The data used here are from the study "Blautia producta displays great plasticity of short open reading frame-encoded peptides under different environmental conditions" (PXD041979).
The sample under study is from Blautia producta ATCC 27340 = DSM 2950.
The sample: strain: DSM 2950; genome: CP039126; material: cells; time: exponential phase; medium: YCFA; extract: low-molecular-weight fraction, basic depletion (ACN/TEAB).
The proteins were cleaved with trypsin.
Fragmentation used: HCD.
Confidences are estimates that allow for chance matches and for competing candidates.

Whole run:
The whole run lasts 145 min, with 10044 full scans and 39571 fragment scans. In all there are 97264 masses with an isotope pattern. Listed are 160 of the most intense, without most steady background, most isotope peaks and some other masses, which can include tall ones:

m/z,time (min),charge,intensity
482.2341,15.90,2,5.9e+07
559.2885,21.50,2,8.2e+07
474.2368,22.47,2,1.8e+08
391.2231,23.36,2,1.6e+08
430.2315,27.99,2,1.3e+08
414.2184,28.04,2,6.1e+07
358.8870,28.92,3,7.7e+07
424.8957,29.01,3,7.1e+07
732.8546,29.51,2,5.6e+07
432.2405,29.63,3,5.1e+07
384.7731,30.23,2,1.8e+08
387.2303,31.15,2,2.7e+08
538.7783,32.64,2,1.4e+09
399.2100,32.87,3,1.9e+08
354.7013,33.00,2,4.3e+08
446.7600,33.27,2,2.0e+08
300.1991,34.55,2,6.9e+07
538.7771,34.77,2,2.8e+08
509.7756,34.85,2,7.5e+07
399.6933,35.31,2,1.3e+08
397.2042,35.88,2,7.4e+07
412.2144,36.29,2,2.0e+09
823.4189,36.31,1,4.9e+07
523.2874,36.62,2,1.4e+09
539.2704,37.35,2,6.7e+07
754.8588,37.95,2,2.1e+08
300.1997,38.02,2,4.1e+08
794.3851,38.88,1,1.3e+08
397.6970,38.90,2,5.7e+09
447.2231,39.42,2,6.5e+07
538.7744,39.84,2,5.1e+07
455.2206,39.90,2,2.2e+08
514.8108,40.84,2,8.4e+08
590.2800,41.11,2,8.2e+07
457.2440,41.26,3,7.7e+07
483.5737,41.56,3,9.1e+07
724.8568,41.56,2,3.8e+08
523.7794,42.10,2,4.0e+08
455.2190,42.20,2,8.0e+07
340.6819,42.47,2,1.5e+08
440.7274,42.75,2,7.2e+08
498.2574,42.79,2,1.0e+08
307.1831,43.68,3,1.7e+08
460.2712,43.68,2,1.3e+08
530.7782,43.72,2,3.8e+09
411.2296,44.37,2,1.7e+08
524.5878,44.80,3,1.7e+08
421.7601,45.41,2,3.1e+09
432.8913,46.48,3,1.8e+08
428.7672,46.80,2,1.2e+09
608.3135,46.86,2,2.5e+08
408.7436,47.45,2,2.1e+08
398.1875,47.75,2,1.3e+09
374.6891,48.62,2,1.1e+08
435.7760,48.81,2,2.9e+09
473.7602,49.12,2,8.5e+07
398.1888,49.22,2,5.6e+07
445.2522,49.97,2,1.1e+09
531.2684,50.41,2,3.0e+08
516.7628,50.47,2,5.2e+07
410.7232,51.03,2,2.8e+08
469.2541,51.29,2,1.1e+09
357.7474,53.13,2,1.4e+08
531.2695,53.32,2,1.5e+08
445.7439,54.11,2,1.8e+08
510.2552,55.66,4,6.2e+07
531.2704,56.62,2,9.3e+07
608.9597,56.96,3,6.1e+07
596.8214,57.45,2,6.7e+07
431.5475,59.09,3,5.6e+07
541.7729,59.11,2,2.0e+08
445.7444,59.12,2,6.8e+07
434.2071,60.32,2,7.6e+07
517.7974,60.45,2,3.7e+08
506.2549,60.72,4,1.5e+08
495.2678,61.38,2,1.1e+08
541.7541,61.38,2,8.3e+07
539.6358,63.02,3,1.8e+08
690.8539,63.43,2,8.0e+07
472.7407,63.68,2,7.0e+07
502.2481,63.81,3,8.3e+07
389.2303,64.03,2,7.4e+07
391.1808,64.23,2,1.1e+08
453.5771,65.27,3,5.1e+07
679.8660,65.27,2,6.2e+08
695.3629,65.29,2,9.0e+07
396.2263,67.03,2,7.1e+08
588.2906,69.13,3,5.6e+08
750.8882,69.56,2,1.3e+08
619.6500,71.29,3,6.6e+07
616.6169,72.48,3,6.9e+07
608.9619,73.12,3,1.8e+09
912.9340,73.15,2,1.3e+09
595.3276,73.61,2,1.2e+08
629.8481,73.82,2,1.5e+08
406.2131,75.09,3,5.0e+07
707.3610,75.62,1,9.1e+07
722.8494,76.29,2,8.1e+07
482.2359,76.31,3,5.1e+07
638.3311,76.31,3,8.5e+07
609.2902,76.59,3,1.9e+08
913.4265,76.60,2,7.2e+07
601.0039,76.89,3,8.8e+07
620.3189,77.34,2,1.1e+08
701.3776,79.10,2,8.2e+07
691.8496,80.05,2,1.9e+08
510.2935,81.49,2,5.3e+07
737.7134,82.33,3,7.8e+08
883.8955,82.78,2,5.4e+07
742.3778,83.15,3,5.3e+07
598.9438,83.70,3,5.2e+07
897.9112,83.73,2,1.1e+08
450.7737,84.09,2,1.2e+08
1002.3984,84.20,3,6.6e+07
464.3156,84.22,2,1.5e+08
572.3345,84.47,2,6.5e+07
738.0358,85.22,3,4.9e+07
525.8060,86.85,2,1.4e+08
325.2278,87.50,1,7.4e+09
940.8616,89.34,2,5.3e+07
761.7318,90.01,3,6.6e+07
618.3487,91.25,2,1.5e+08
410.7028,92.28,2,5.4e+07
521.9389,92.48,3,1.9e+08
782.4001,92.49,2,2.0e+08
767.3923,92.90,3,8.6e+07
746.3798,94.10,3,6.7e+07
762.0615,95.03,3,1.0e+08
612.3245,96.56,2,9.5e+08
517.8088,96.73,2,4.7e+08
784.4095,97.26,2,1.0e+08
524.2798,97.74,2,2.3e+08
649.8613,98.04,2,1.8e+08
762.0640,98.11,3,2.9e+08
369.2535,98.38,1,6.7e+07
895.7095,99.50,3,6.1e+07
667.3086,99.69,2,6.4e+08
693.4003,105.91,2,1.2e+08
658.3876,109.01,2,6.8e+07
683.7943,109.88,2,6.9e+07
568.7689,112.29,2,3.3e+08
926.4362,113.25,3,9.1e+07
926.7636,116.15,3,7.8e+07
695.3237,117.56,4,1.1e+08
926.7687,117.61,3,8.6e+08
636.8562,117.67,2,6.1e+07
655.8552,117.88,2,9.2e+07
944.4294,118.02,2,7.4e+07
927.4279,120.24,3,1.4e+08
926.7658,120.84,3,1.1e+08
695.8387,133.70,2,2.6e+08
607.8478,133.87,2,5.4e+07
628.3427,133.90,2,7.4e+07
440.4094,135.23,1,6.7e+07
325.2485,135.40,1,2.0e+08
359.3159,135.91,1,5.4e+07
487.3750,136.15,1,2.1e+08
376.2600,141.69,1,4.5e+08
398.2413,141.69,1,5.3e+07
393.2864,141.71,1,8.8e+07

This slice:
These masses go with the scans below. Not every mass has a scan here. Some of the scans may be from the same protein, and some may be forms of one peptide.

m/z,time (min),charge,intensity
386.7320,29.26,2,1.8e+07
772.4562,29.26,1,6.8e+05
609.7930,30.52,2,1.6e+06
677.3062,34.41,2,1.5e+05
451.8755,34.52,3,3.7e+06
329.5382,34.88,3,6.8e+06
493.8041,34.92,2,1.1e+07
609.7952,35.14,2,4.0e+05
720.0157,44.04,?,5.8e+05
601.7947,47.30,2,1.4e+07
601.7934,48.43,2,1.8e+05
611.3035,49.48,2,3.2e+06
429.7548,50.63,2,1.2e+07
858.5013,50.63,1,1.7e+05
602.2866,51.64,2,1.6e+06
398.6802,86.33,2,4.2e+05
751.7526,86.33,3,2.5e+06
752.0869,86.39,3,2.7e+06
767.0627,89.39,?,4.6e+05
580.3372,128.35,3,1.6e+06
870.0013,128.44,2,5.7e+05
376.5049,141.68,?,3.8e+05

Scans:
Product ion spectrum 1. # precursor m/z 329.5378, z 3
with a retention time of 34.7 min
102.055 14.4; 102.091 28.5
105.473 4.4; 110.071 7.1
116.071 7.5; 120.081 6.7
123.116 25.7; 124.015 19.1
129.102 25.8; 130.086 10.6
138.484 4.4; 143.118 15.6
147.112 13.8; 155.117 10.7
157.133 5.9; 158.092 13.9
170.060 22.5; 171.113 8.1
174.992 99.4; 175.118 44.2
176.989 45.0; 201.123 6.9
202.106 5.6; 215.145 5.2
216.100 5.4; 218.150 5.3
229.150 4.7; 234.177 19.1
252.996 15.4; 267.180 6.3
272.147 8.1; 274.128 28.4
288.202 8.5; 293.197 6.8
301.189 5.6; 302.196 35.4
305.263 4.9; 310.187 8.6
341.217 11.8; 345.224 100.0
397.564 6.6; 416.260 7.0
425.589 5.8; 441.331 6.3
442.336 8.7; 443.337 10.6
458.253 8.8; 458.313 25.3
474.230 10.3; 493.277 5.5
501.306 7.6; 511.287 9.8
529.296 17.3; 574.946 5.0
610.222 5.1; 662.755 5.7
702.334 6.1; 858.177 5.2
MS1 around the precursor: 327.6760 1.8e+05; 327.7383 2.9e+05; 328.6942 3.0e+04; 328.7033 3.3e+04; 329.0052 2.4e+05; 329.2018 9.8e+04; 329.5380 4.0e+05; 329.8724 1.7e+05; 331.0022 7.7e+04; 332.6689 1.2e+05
Peak annotations:
- 175.12: y_1 +R
- 288.20: y_2 +L
- 345.22: y_3 +G
- 529.30: b_5
- 158.09: y_1-NH3
- 511.29: b_5-H2O
- 102.06: imm E
Ranked matches:
- KTVEALGLR (very strong, 99%)

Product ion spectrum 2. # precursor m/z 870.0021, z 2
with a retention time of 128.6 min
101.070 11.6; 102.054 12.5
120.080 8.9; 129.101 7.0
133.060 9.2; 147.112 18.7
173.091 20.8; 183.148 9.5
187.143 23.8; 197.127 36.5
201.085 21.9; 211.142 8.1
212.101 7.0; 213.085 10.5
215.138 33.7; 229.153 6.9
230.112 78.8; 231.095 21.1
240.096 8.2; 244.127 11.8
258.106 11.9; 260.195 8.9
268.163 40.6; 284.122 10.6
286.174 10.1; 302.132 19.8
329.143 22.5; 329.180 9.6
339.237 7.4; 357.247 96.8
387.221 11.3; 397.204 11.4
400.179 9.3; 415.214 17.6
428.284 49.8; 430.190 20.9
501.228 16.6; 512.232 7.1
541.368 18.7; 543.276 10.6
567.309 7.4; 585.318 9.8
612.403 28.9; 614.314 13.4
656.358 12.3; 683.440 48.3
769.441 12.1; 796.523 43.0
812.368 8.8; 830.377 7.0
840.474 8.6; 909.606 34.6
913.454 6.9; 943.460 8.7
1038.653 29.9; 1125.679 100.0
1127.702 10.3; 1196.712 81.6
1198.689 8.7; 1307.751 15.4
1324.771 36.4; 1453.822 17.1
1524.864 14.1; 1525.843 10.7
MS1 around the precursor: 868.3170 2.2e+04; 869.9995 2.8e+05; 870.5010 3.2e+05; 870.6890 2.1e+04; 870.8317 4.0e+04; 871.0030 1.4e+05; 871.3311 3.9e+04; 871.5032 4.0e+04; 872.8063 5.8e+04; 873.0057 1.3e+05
Peak annotations:
- 147.11: y_1 +K
- 260.20: y_2 +L
- 357.25: y_3 +P
- 428.28: y_4 +A
- 541.37: y_5 +L
- 612.40: y_6 +A
- 683.44: y_7 +A
- 796.52: y_8 +L
- 909.61: y_9 +L
- 1038.65: y_10 +E
- 1125.68: y_11 +S
- 1196.71: y_12 +A
- 1324.77: y_13 +Q
- 1453.82: y_14 +E
- 1524.86: y_15 +A
- 215.14: b_2 +IT
- 286.17: b_3 +A
- 415.21: b_4 +E
- 543.28: b_5 +Q
- 614.31: b_6 +A
- 830.38: b_8 +SE
- 943.46: b_9 +L
- 129.10: y_1-H2O
- 339.24: y_3-H2O
- 1307.75: y_13-NH3
- 197.13: b_2-H2O
- 268.16: b_3-H2O
- 397.20: b_4-H2O
- 812.37: b_8-H2O
- 187.14: a_2
- 387.22: a_4
- 173.09: internal TA
- 183.15: internal PL-CO
- 201.09: internal AE
- 211.14: internal PL
- 230.11: internal EQ-CO
- 240.10: internal EQ-H2O
- 258.11: internal EQ
- 284.12: internal TAE-H2O
- 302.13: internal TAE
- 329.14: internal AEQ
- 400.18: internal AEQA
- 430.19: internal TAEQ
- 101.07: imm Q
- 102.05: imm E
Ranked matches:
- ITAEQASELLAALAPLK (very strong, 99%)

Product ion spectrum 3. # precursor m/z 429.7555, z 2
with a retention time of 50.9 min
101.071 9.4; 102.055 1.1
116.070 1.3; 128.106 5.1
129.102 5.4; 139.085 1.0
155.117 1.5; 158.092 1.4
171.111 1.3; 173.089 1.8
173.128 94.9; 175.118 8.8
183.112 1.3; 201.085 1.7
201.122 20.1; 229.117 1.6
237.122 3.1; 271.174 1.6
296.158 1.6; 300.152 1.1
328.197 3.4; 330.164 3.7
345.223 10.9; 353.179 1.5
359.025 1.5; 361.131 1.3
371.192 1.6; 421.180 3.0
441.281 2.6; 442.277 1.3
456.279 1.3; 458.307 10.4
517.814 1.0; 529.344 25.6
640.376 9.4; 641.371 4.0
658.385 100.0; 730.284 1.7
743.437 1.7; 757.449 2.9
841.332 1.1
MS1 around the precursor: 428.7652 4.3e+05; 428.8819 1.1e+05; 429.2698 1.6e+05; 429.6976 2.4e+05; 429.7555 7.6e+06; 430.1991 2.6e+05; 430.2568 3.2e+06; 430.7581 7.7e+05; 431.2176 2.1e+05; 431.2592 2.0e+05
Peak annotations:
- 175.12: y_1 +R
- 345.22: y_3 +GL
- 458.31: y_4 +L
- 529.34: y_5 +A
- 658.39: y_6 +E
- 757.45: y_7 +V
- 201.12: b_2 +TV
- 330.16: b_3 +E
- 158.09: y_1-NH3
- 271.17: y_2-NH3
- 328.20: y_3-NH3
- 441.28: y_4-NH3
- 640.38: y_6-H2O
- 183.11: b_2-H2O
- 173.13: a_2
- 171.11: internal LG
- 173.09: internal EA-CO
- 201.09: internal EA
- 229.12: internal VE
- 300.15: internal VEA
- 371.19: internal EALG
- 102.06: imm E
Ranked matches:
- TVEALGLR (very strong, 99%)

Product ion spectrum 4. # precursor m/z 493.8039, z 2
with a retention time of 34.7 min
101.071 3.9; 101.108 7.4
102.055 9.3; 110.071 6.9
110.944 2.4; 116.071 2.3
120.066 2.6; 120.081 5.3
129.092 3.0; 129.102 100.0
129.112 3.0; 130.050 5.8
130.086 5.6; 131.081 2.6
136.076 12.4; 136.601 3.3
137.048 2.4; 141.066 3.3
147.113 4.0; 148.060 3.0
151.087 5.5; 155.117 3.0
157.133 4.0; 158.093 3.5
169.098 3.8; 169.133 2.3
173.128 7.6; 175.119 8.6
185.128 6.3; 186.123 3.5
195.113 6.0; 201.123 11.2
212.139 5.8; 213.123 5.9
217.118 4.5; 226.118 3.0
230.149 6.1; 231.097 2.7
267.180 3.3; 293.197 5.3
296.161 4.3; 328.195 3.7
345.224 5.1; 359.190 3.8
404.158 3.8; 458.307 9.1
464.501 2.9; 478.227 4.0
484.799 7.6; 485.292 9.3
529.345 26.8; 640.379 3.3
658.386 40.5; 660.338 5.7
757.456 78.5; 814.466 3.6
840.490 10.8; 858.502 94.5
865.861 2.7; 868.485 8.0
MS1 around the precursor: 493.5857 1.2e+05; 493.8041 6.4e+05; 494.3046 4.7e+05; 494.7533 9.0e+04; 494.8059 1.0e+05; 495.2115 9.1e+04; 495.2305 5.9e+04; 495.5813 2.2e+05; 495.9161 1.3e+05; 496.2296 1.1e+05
Compared with scan 3, the neutral mass is about 128.10 Da heavier. Shared peaks include scan 3's y_1, y_3, y_4, y_5, y_6 and y_7.
Peak annotations:
- 175.12: y_1 +R
- 345.22: y_3 +GL
- 458.31: y_4 +L
- 529.35: y_5 +A
- 658.39: y_6 +E
- 757.46: y_7 +V
- 858.50: y_8 +T
- 230.15: b_2 +KT
- 158.09: y_1-NH3
- 328.20: y_3-NH3
- 640.38: y_6-H2O
- 840.49: y_8-H2O
- 212.14: b_2-H2O
- 213.12: b_2-NH3
- 101.11: a_1
- 484.80: p-H2O++
- 485.29: p-NH3++
- 157.13: internal AL-CO
- 173.13: internal TV-CO
- 185.13: internal AL
- 201.12: internal TV
- 102.06: imm E
- 129.11: imm R
Ranked matches:
- KTVEALGLR (very strong, 99%)

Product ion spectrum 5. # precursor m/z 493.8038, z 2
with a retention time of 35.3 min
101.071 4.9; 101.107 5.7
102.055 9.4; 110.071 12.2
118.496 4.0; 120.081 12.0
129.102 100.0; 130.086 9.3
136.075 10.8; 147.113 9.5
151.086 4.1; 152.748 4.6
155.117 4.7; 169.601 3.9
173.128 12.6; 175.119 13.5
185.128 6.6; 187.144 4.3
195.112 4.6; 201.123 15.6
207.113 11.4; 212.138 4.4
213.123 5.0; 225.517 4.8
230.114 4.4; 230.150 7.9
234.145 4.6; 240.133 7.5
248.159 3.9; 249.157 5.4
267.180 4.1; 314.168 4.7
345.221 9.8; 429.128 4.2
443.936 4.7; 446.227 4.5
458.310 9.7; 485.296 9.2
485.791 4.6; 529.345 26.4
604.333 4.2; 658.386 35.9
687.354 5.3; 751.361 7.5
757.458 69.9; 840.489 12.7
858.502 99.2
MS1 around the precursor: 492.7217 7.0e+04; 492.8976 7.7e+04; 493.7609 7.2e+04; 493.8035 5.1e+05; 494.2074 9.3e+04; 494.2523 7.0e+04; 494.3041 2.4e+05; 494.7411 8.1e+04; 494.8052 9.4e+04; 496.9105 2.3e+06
The same precursor as scan 4. Shared peaks include scan 4's b_2, y_1, y_3, y_4, y_5, y_6, y_7 and y_8.
Peak annotations:
- 175.12: y_1 +R
- 345.22: y_3 +GL
- 458.31: y_4 +L
- 529.35: y_5 +A
- 658.39: y_6 +E
- 757.46: y_7 +V
- 858.50: y_8 +T
- 230.15: b_2 +KT
- 840.49: y_8-H2O
- 212.14: b_2-H2O
- 213.12: b_2-NH3
- 101.11: a_1
- 485.30: p-NH3++
- 173.13: internal TV-CO
- 185.13: internal AL
- 201.12: internal TV
- 314.17: internal EAL
- 102.06: imm E
Ranked matches:
- KTVEALGLR (very strong, 99%)

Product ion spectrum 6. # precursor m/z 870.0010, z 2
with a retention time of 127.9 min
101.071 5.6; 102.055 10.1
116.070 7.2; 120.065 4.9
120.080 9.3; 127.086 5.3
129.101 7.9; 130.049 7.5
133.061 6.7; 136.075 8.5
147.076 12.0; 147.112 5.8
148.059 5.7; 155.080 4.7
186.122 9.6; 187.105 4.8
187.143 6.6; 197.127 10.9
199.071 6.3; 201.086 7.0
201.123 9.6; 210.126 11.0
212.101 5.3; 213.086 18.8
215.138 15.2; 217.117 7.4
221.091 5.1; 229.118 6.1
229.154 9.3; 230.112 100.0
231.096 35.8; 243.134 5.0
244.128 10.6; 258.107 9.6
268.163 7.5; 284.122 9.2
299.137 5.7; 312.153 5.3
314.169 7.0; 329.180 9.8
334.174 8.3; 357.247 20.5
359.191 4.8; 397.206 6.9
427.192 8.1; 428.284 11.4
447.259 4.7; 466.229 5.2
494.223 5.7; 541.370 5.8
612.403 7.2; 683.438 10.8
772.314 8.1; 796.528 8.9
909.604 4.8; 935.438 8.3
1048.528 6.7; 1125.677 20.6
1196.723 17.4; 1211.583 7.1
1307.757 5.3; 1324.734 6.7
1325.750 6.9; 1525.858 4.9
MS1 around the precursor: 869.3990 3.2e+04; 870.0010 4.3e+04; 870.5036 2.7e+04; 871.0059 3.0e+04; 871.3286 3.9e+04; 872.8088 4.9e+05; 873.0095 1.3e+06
The same precursor as scan 2. Recurring here: scan 2's y_4, y_5, y_6, y_7, y_8, y_9, y_11 and y_12.
Peak annotations:
- 147.11: y_1 +K
- 357.25: y_3 +PL
- 428.28: y_4 +A
- 541.37: y_5 +L
- 612.40: y_6 +A
- 683.44: y_7 +A
- 796.53: y_8 +L
- 909.60: y_9 +L
- 1125.68: y_11 +SE
- 1196.72: y_12 +A
- 215.14: b_2 +IT
- 129.10: y_1-H2O
- 1307.76: y_13-NH3
- 197.13: b_2-H2O
- 268.16: b_3-H2O
- 397.21: b_4-H2O
- 187.14: a_2
- 101.07: imm Q
- 102.06: imm E
Ranked matches:
- ITAEQASELLAALAPLK (very strong, 99%)

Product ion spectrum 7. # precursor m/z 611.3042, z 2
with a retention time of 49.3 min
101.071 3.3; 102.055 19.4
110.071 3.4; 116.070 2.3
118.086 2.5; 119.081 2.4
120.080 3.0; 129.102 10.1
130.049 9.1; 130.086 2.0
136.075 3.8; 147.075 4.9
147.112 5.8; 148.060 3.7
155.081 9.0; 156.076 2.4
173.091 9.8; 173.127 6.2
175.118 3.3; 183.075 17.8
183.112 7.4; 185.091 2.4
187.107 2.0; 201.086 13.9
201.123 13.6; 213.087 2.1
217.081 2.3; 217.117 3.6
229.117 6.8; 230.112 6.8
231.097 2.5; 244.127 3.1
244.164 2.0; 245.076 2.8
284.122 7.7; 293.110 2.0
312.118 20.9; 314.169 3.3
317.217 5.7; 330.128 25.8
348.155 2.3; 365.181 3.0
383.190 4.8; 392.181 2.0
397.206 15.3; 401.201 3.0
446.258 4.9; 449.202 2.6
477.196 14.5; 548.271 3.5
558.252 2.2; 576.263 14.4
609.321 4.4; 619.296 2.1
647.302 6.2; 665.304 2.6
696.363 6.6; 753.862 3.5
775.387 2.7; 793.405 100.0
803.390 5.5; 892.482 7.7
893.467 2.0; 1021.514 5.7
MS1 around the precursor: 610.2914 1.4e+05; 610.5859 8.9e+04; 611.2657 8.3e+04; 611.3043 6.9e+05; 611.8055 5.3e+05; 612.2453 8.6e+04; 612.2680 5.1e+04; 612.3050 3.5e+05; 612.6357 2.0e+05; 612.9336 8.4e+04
Peak annotations:
- 147.11: y_1 +K
- 317.22: y_3 +VA
- 446.26: y_4 +E
- 609.32: y_5 +Y
- 793.41: y_7 +PS
- 397.21: y_7++
- 1021.51: y_9 +EV
- 201.09: b_2 +EA
- 330.13: b_3 +E
- 129.10: y_1-H2O
- 130.09: y_1-NH3
- 201.12: y_2-NH3
- 183.08: b_2-H2O
- 312.12: b_3-H2O
- 102.06: a_1
- 173.09: a_2
- 185.09: internal PS
- 229.12: internal EV
- 293.11: internal YE
- 348.16: internal PSY
- 392.18: internal YEV
- 477.20: internal PSYE
- 576.26: internal PSYEV
- 647.30: internal PSYEVA
- 136.08: imm Y
Ranked matches:
- EAEVPSYEVAK (very strong, 99%)

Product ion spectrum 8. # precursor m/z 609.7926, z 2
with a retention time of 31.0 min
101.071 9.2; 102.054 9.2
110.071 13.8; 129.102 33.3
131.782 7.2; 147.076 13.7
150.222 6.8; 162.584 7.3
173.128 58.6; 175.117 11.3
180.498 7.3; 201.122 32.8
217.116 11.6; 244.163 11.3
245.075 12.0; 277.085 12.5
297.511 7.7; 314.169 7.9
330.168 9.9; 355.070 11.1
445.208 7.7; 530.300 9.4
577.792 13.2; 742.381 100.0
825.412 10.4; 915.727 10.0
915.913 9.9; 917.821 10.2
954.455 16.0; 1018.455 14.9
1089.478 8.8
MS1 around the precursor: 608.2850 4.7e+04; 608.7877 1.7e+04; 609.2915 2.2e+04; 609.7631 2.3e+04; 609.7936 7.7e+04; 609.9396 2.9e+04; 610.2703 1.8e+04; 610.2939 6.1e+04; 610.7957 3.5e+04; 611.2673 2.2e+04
Peak annotations:
- 175.12: y_1 +R
- 530.30: y_5
- 742.38: y_7 +PD
- 445.21: y_8++ +M(ox)
- 1018.46: y_9 +E
- 201.12: b_2 +TV
- 825.41: y_8-CH4SO
- 954.46: y_9-CH4SO
- 173.13: a_2
- 577.79: p-CH4SO++
- 277.09: internal EM(ox)
- 102.05: imm E
Ranked matches:
- TVEM(ox)PDNAAVR (very strong, 99%)

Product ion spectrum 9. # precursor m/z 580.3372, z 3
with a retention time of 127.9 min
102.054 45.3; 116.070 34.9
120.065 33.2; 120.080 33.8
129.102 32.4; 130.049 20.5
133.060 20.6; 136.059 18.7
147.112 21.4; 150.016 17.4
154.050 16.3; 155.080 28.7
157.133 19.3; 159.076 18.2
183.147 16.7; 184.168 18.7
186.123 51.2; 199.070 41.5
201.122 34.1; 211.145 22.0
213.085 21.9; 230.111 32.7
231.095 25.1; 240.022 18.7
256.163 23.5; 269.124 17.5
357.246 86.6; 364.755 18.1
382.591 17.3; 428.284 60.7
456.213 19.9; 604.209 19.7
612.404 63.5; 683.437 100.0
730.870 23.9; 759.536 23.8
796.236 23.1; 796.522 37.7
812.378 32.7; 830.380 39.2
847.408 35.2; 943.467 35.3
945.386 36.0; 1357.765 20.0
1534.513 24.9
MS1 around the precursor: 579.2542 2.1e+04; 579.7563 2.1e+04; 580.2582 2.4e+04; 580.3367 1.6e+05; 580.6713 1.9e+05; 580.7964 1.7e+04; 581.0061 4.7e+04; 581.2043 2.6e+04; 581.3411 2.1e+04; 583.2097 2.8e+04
Same neutral mass as scan 2, at another charge. Shared peaks include that scan's b_8, b_9, y_1, y_3, y_4, y_6, y_7 and y_8.
Peak annotations:
- 147.11: y_1 +K
- 357.25: y_3 +PL
- 428.28: y_4 +A
- 612.40: y_6 +AL
- 683.44: y_7 +A
- 796.52: y_8 +L
- 830.38: b_8
- 943.47: b_9 +L
- 129.10: y_1-H2O
- 812.38: b_8-H2O
- 256.16: internal LAA
- 102.05: imm E
Ranked matches:
- ITAEQASELLAALAPLK (strong, 90%)

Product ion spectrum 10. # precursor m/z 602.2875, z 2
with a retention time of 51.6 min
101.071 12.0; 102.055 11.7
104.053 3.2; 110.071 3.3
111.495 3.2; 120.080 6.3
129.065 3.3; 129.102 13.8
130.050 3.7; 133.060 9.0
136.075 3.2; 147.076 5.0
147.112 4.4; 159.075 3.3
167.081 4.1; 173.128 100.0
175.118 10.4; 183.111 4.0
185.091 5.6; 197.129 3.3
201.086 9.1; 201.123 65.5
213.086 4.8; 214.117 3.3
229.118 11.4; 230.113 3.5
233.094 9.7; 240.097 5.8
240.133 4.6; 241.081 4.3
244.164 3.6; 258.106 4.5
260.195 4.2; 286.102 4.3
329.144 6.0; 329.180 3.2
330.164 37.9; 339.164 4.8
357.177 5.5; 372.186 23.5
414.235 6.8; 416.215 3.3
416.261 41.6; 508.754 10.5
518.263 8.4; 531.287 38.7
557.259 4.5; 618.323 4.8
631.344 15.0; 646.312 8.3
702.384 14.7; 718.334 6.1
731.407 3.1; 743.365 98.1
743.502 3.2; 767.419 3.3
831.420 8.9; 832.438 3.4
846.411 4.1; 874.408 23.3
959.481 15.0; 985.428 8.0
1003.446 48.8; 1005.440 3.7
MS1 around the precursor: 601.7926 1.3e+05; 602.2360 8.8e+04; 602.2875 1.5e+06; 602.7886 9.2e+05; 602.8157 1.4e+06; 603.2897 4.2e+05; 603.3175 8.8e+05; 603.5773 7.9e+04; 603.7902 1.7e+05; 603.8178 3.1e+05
Compared with scan 8, this peptide measures about 15.01 Da lighter. The peaks in common include that scan's b_2 and y_1. Moved by the same mass: scan 8's y_9 to 1003.45.
Peak annotations:
- 175.12: y_1 +R
- 416.26: y_4 +AAV
- 531.29: y_5 +N(deam)
- 646.31: y_6 +D
- 743.37: y_7 +P
- 372.19: y_7++
- 874.41: y_8 +M
- 1003.45: y_9 +E
- 201.12: b_2 +TV
- 330.16: b_3 +E
- 985.43: y_9-H2O
- 183.11: b_2-H2O
- 173.13: a_2
- 185.09: internal PD-CO
- 213.09: internal PD
- 229.12: internal VE
- 258.11: internal N(deam)AA
- 357.18: internal N(deam)AAV
- 102.06: imm E
- 104.05: imm M
Ranked matches:
- TVEMPDN(deam)AAVR (very strong, 99%)

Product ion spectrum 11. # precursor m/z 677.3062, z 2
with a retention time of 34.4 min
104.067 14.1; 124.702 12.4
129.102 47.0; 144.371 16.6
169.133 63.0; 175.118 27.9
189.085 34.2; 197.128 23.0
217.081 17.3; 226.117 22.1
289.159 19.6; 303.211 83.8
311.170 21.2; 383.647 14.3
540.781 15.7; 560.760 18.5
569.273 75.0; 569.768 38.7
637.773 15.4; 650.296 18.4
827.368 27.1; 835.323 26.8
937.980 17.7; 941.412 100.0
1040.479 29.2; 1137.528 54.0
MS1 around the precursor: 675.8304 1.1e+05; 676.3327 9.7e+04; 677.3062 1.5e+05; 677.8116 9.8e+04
Peak annotations:
- 175.12: y_1 +R
- 303.21: y_2 +K
- 827.37: y_6
- 941.41: y_7 +N
- 1040.48: y_8 +V
- 1137.53: y_9 +P
- 569.27: y_9++
- 217.08: b_2 +SE
- 560.76: y_9-NH3++
- 189.09: a_2
- 169.13: internal PV-CO
- 197.13: internal PV
- 311.17: internal PVN
Ranked matches:
- SEPVNMDYDKR (very strong, 99%)

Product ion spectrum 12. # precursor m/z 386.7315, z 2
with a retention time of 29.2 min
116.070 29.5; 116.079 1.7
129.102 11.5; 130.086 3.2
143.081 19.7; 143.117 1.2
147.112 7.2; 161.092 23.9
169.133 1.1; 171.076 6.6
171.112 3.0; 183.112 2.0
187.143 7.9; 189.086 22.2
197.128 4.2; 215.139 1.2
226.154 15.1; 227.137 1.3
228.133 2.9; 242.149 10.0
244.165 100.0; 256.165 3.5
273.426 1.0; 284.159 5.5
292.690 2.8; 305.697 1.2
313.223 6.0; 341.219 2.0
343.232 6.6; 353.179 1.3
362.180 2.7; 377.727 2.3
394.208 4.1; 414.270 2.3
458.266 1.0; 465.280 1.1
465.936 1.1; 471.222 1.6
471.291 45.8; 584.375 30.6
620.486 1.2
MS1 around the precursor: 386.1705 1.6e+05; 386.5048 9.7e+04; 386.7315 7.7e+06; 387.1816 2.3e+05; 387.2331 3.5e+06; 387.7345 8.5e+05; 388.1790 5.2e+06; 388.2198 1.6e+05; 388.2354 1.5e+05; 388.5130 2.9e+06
Peak annotations:
- 147.11: y_1 +K
- 244.17: y_2 +P
- 343.23: y_3 +V
- 414.27: y_4 +A
- 471.29: y_5 +G
- 584.38: y_6 +I
- 292.69: y_6++
- 189.09: b_2 +ST
- 129.10: y_1-H2O
- 130.09: y_1-NH3
- 226.15: y_2-H2O
- 227.14: y_2-NH3
- 171.08: b_2-H2O
- 284.16: b_3-H2O
- 161.09: a_2
- 377.73: p-H2O++
- 143.12: internal IG-CO
- 169.13: internal VP-CO
- 171.11: internal IG
- 187.14: internal TI-CO
- 197.13: internal VP
- 215.14: internal TI
- 228.13: internal GAV
- 242.15: internal IGA
- 341.22: internal IGAV
Ranked matches:
- STIGAVPK (very strong, 99%)

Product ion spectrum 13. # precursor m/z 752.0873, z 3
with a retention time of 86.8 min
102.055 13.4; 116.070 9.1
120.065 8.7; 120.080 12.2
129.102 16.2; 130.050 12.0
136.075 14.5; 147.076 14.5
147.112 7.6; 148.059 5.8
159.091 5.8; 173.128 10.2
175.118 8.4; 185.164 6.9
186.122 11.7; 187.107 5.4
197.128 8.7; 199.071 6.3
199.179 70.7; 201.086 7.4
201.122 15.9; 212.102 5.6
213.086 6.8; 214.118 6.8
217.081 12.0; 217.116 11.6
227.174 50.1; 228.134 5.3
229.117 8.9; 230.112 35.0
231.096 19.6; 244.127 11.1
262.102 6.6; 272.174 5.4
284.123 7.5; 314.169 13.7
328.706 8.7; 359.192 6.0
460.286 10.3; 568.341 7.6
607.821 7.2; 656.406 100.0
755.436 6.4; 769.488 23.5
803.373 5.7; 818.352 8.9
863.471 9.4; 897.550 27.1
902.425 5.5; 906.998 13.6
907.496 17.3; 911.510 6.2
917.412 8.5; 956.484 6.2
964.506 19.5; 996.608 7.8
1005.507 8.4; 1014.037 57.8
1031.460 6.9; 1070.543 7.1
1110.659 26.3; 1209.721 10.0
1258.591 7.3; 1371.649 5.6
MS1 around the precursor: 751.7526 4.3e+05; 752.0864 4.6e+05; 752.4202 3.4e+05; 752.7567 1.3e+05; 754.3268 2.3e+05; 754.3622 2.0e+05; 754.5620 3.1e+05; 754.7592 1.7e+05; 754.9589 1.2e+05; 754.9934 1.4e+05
Peak annotations:
- 175.12: y_1 +R
- 460.29: y_4 +TAI
- 656.41: y_6 +PV
- 328.71: y_6++
- 769.49: y_7 +L
- 897.55: y_8 +Q
- 996.61: y_9 +V
- 1110.66: y_10 +N
- 1209.72: y_11 +V
- 755.44: y_14++ +GDK
- 863.47: y_16++ +SE
- 907.00: y_17++ +S
- 964.51: y_18++ +D
- 1014.04: y_19++ +V
- 227.17: b_2 +II
- 199.18: a_2
- 173.13: internal VT-CO
- 186.12: internal VN-CO
- 197.13: internal PV
- 199.07: internal SE-H2O
- 201.12: internal VT
- 214.12: internal VN
- 217.08: internal SE
- 228.13: internal VQ
- 244.13: internal DK
- 102.06: imm E
- 907.50: y_17++ M+1
Ranked matches:
- IIVDSSEGDKVNVQLPVTAIR isolated at M+1 (very strong, 99%)

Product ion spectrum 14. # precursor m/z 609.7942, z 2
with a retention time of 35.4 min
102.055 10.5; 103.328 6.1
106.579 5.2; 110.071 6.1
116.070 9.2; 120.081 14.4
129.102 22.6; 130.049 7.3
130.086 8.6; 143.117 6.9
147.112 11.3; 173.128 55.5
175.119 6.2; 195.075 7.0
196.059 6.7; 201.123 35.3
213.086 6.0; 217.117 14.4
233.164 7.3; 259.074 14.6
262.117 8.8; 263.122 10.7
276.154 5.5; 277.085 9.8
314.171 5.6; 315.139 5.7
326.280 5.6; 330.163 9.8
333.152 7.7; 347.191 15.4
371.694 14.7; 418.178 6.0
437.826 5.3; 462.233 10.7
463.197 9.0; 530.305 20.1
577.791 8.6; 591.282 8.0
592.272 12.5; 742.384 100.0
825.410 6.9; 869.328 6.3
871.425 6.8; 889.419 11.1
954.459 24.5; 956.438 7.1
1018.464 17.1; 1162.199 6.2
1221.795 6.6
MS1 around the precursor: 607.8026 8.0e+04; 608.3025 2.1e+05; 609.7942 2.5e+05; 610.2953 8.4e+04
The same precursor as scan 8, but 4 min later. Recurring here: scan 8's b_2, y_1, y_5, y_7 and y_9.
Peak annotations:
- 175.12: y_1 +R
- 530.31: y_5
- 742.38: y_7 +PD
- 371.69: y_7++
- 889.42: y_8 +M(ox)
- 1018.46: y_9 +E
- 201.12: b_2 +TV
- 330.16: b_3 +E
- 954.46: y_9-CH4SO
- 173.13: a_2
- 577.79: p-CH4SO++
- 213.09: internal PD
- 259.07: internal EM(ox)-H2O
- 277.09: internal EM(ox)
- 102.06: imm E
Ranked matches:
- TVEM(ox)PDNAAVR (very strong, 98%)

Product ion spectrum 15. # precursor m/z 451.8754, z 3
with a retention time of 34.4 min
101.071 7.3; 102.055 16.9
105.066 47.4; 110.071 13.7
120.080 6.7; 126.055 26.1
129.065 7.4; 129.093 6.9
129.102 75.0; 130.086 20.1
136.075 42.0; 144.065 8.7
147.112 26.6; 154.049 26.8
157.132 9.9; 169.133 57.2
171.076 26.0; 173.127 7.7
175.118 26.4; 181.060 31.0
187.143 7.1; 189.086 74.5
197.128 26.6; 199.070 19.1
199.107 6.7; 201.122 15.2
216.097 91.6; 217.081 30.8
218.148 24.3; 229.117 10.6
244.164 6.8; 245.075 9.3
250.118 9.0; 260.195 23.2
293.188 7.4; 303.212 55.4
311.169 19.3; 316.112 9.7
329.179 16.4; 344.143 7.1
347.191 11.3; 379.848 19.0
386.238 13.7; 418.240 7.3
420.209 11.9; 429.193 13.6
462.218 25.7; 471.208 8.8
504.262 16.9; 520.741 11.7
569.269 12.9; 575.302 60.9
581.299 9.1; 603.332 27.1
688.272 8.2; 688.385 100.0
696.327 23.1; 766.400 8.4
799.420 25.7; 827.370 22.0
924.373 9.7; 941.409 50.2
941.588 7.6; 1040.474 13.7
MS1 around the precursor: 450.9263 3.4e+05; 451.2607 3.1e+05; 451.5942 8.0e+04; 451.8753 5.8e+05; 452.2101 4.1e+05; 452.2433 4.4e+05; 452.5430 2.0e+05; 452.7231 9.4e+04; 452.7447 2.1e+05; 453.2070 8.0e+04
Same neutral mass as scan 11, in a different charge state and at about the same time. Shared peaks include scan 11's b_2, y_1, y_2, y_6, y_7, y_8 and y_9++.
Peak annotations:
- 175.12: y_1 +R
- 303.21: y_2 +K
- 418.24: y_3 +D
- 581.30: y_4 +Y
- 696.33: y_5 +D
- 827.37: y_6 +M
- 941.41: y_7 +N
- 471.21: y_7++
- 1040.47: y_8 +V
- 520.74: y_8++
- 569.27: y_9++ +P
- 379.85: y_9+++
- 217.08: b_2 +SE
- 199.07: b_2-H2O
- 189.09: a_2
- 311.17: internal PVN
- 102.06: imm E
- 136.08: imm Y
Ranked matches:
- SEPVNMDYDKR (very strong, 99%)

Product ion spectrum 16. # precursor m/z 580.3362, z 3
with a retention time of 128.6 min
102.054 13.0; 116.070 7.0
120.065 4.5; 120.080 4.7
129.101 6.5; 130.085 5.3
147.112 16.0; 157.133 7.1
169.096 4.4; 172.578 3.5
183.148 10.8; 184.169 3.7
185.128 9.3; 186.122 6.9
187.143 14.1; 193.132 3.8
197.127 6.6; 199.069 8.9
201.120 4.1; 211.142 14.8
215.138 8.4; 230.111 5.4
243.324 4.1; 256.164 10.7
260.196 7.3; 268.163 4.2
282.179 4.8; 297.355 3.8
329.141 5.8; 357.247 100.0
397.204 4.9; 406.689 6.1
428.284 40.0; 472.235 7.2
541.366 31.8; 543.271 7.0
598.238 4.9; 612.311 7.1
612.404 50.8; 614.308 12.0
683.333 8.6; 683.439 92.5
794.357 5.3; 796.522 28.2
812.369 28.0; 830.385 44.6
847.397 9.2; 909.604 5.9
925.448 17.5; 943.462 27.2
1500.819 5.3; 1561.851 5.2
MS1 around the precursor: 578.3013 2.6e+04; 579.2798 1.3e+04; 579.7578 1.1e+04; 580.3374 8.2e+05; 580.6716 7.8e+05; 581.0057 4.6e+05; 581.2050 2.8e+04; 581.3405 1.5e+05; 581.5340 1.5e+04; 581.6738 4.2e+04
Same neutral mass as scan 6, in a different charge state. Recurring here: scan 6's y_1, y_3, y_4, y_5, y_6, y_7, y_8 and y_9.
Peak annotations:
- 147.11: y_1 +K
- 260.20: y_2 +L
- 357.25: y_3 +P
- 428.28: y_4 +A
- 541.37: y_5 +L
- 612.40: y_6 +A
- 683.44: y_7 +A
- 796.52: y_8 +L
- 909.60: y_9 +L
- 215.14: b_2 +IT
- 543.27: b_5 +AEQ
- 614.31: b_6 +A
- 830.39: b_8 +SE
- 943.46: b_9 +L
- 129.10: y_1-H2O
- 130.09: y_1-NH3
- 197.13: b_2-H2O
- 268.16: b_3-H2O
- 397.20: b_4-H2O
- 683.33: b_7-H2O
- 812.37: b_8-H2O
- 925.45: b_9-H2O
- 187.14: a_2
- 157.13: internal LA-CO
- 169.10: internal AP
- 183.15: internal PL-CO
- 185.13: internal LA
- 211.14: internal PL
- 256.16: internal LAA
- 282.18: internal LAP
- 329.14: internal AEQ
- 102.05: imm E
Ranked matches:
- ITAEQASELLAALAPLK (very strong, 99%)

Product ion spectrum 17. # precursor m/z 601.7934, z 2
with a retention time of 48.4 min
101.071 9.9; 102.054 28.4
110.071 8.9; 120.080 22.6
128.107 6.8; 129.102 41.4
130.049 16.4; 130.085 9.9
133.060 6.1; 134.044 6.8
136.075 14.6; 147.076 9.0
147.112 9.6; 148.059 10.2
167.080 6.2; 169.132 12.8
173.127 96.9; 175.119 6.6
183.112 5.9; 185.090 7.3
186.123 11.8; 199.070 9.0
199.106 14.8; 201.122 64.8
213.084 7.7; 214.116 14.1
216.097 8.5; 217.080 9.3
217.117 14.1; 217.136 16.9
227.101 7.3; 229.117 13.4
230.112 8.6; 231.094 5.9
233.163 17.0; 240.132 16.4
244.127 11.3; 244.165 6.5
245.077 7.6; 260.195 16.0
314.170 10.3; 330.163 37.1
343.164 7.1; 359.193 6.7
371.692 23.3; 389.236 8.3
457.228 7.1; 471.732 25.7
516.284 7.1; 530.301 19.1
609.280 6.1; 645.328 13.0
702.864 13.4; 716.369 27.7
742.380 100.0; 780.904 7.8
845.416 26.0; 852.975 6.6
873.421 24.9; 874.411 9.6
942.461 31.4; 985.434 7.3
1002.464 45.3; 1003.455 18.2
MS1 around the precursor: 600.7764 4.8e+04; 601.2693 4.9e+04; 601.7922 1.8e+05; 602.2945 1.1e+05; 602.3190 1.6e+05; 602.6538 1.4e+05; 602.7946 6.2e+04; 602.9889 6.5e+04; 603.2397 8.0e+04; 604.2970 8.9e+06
Against scan 10, the neutral mass is about 0.99 Da lighter. Recurring here: scan 10's b_2, b_3 and y_1. Moved by the same mass, divided by the ion's charge: that scan's y_5 to 530.30, y_6 to 645.33, y_7 to 742.38, y_7++ to 371.69, y_8 to 873.42.
Peak annotations:
- 175.12: y_1 +R
- 530.30: y_5
- 645.33: y_6 +D
- 742.38: y_7 +P
- 371.69: y_7++
- 873.42: y_8 +M
- 1002.46: y_9 +E
- 201.12: b_2 +TV
- 330.16: b_3 +E
- 985.43: y_9-NH3
- 183.11: b_2-H2O
- 173.13: a_2
- 185.09: internal PD-CO
- 213.08: internal PD
- 229.12: internal VE
- 102.05: imm E
Ranked matches:
- TVEMPDNAAVR (very strong, 99%)

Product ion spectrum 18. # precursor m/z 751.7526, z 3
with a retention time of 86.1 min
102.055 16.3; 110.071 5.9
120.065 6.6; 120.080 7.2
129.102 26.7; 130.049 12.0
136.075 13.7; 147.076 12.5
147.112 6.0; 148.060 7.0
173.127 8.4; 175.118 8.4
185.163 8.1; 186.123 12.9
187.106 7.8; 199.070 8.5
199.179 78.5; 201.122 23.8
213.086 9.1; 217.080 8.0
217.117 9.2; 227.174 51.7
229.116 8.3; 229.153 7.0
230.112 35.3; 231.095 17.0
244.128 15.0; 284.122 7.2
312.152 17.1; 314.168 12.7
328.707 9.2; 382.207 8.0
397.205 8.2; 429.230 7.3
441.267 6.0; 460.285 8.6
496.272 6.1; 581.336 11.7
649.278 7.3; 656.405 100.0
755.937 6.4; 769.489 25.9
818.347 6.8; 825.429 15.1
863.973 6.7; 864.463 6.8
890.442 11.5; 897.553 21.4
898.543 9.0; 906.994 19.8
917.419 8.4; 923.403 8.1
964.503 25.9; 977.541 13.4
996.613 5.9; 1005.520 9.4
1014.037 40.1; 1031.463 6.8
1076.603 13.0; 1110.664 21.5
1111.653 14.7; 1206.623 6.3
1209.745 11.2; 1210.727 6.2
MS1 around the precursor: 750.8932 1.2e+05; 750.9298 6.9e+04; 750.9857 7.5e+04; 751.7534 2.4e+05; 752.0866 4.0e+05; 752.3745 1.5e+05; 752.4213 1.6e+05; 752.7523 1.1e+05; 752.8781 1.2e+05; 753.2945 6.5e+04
Peak annotations:
- 175.12: y_1 +R
- 460.29: y_4 +TAI
- 656.41: y_6 +PV
- 328.71: y_6++
- 769.49: y_7 +L
- 897.55: y_8 +Q
- 996.61: y_9 +V
- 1110.66: y_10 +N
- 906.99: y_17++
- 964.50: y_18++ +D
- 1014.04: y_19++ +V
- 227.17: b_2 +II
- 441.27: b_4 +VD
- 1005.52: y_19-NH3++
- 199.18: a_2
- 173.13: internal VT-CO
- 199.07: internal SE-H2O
- 201.12: internal VT
- 217.08: internal SE
- 244.13: internal DK
- 102.06: imm E
Ranked matches:
- IIVDSSEGDKVNVQLPVTAIR (very strong, 99%)

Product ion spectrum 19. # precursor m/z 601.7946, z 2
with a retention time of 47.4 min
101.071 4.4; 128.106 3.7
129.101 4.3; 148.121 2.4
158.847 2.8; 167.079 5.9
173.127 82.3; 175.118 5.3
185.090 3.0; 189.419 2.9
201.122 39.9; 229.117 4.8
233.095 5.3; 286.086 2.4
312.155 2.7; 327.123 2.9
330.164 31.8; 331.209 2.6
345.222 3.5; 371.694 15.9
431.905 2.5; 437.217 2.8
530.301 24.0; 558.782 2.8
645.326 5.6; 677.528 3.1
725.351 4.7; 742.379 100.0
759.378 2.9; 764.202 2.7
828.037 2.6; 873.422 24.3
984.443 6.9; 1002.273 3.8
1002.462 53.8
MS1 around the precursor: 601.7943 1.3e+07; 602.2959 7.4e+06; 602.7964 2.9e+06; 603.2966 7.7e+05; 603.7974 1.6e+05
The same precursor as scan 17. Shared peaks include that scan's b_3, y_1, y_5, y_6, y_7, y_7++, y_8 and y_9.
Peak annotations:
- 175.12: y_1 +R
- 345.22: y_3 +AV
- 530.30: y_5 +NA
- 645.33: y_6 +D
- 742.38: y_7 +P
- 371.69: y_7++
- 873.42: y_8 +M
- 437.22: y_8++
- 1002.46: y_9 +E
- 201.12: b_2 +TV
- 330.16: b_3 +E
- 725.35: y_7-NH3
- 984.44: y_9-H2O
- 312.16: b_3-H2O
- 173.13: a_2
- 229.12: internal VE
Ranked matches:
- TVEMPDNAAVR (very strong, 99%)

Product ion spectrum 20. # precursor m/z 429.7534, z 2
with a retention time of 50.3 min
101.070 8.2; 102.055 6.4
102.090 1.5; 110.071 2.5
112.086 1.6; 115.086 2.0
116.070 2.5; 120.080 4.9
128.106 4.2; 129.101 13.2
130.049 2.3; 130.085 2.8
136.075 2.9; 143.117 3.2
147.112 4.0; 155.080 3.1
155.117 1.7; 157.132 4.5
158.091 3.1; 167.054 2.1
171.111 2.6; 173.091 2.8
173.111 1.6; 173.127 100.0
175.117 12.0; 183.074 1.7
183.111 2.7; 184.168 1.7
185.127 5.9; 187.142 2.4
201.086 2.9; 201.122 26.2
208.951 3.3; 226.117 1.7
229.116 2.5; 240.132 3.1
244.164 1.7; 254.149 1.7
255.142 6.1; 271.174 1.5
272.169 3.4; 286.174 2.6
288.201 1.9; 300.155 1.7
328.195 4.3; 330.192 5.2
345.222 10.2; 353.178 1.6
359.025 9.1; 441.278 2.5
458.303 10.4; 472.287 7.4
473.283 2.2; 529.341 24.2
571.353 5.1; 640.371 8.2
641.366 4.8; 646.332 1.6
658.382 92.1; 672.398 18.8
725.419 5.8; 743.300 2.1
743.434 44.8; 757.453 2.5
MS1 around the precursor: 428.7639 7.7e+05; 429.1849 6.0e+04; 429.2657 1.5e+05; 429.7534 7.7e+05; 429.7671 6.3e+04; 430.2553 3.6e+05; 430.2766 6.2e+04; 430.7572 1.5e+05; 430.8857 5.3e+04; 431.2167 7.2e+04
Same precursor as scan 3. Shared peaks include scan 3's b_2, y_1, y_3, y_4, y_5, y_6 and y_7.
Peak annotations:
- 175.12: y_1 +R
- 288.20: y_2 +L
- 345.22: y_3 +G
- 458.30: y_4 +L
- 529.34: y_5 +A
- 658.38: y_6 +E
- 757.45: y_7 +V
- 201.12: b_2 +TV
- 158.09: y_1-NH3
- 271.17: y_2-NH3
- 328.20: y_3-NH3
- 441.28: y_4-NH3
- 640.37: y_6-H2O
- 183.11: b_2-H2O
- 173.13: a_2
- 143.12: internal LG-CO
- 157.13: internal AL-CO
- 171.11: internal LG
- 173.09: internal EA-CO
- 183.07: internal EA-H2O
- 185.13: internal AL
- 201.09: internal EA
- 229.12: internal VE
- 300.16: internal VEA
- 102.06: imm E
- 112.09: imm R-NH3
Ranked matches:
- TVEALGLR (strong, 90%)

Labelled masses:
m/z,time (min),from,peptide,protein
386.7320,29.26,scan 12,STIGAVPK,rpmD
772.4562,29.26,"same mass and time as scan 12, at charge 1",STIGAVPK,rpmD
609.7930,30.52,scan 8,TVEM(ox)PDNAAVR,rpmD
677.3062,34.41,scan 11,SEPVNMDYDKR,YvlB/LiaX N-terminal domain-containing protein (A0ABX6J5U8)
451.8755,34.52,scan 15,SEPVNMDYDKR,YvlB/LiaX N-terminal domain-containing protein (A0ABX6J5U8)
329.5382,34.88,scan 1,KTVEALGLR,rpmD
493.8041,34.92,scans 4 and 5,KTVEALGLR,rpmD
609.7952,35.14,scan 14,TVEM(ox)PDNAAVR,rpmD
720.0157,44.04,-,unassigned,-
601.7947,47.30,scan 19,TVEMPDNAAVR,rpmD
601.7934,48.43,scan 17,TVEMPDNAAVR,rpmD
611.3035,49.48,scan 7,EAEVPSYEVAK,YvlB/LiaX N-terminal domain-containing protein (A0ABX6J5U8)
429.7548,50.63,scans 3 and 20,TVEALGLR,rpmD
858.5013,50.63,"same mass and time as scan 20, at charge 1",TVEALGLR,rpmD
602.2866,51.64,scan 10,TVEMPDN(deam)AAVR,rpmD
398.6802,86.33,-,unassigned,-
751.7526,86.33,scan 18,IIVDSSEGDKVNVQLPVTAIR,YvlB/LiaX N-terminal domain-containing protein (A0ABX6J5U8)
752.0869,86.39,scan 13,IIVDSSEGDKVNVQLPVTAIR isolated at M+1,YvlB/LiaX N-terminal domain-containing protein (A0ABX6J5U8)
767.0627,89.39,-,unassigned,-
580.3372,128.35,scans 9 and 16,ITAEQASELLAALAPLK,YvlB/LiaX N-terminal domain-containing protein (A0ABX6J5U8)
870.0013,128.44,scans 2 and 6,ITAEQASELLAALAPLK,YvlB/LiaX N-terminal domain-containing protein (A0ABX6J5U8)
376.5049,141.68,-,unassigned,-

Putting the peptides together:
- Scans 1, 3, 4, 5, 8, 10, 12, 14, 17, 19 and 20: 4 peptides of Large ribosomal subunit protein uL30 (rpmD, A0ABX6JFH4). These scans cover residues 12-19, 22-30 and 35-45 of its 60 residues.
- Scans 2, 6, 7, 9, 11, 13, 15, 16 and 18: 4 peptides of YvlB/LiaX N-terminal domain-containing protein (GXM18_08180, A0ABX6J5U8). These scans cover residues 16-54 and 58-78 of its 134 residues.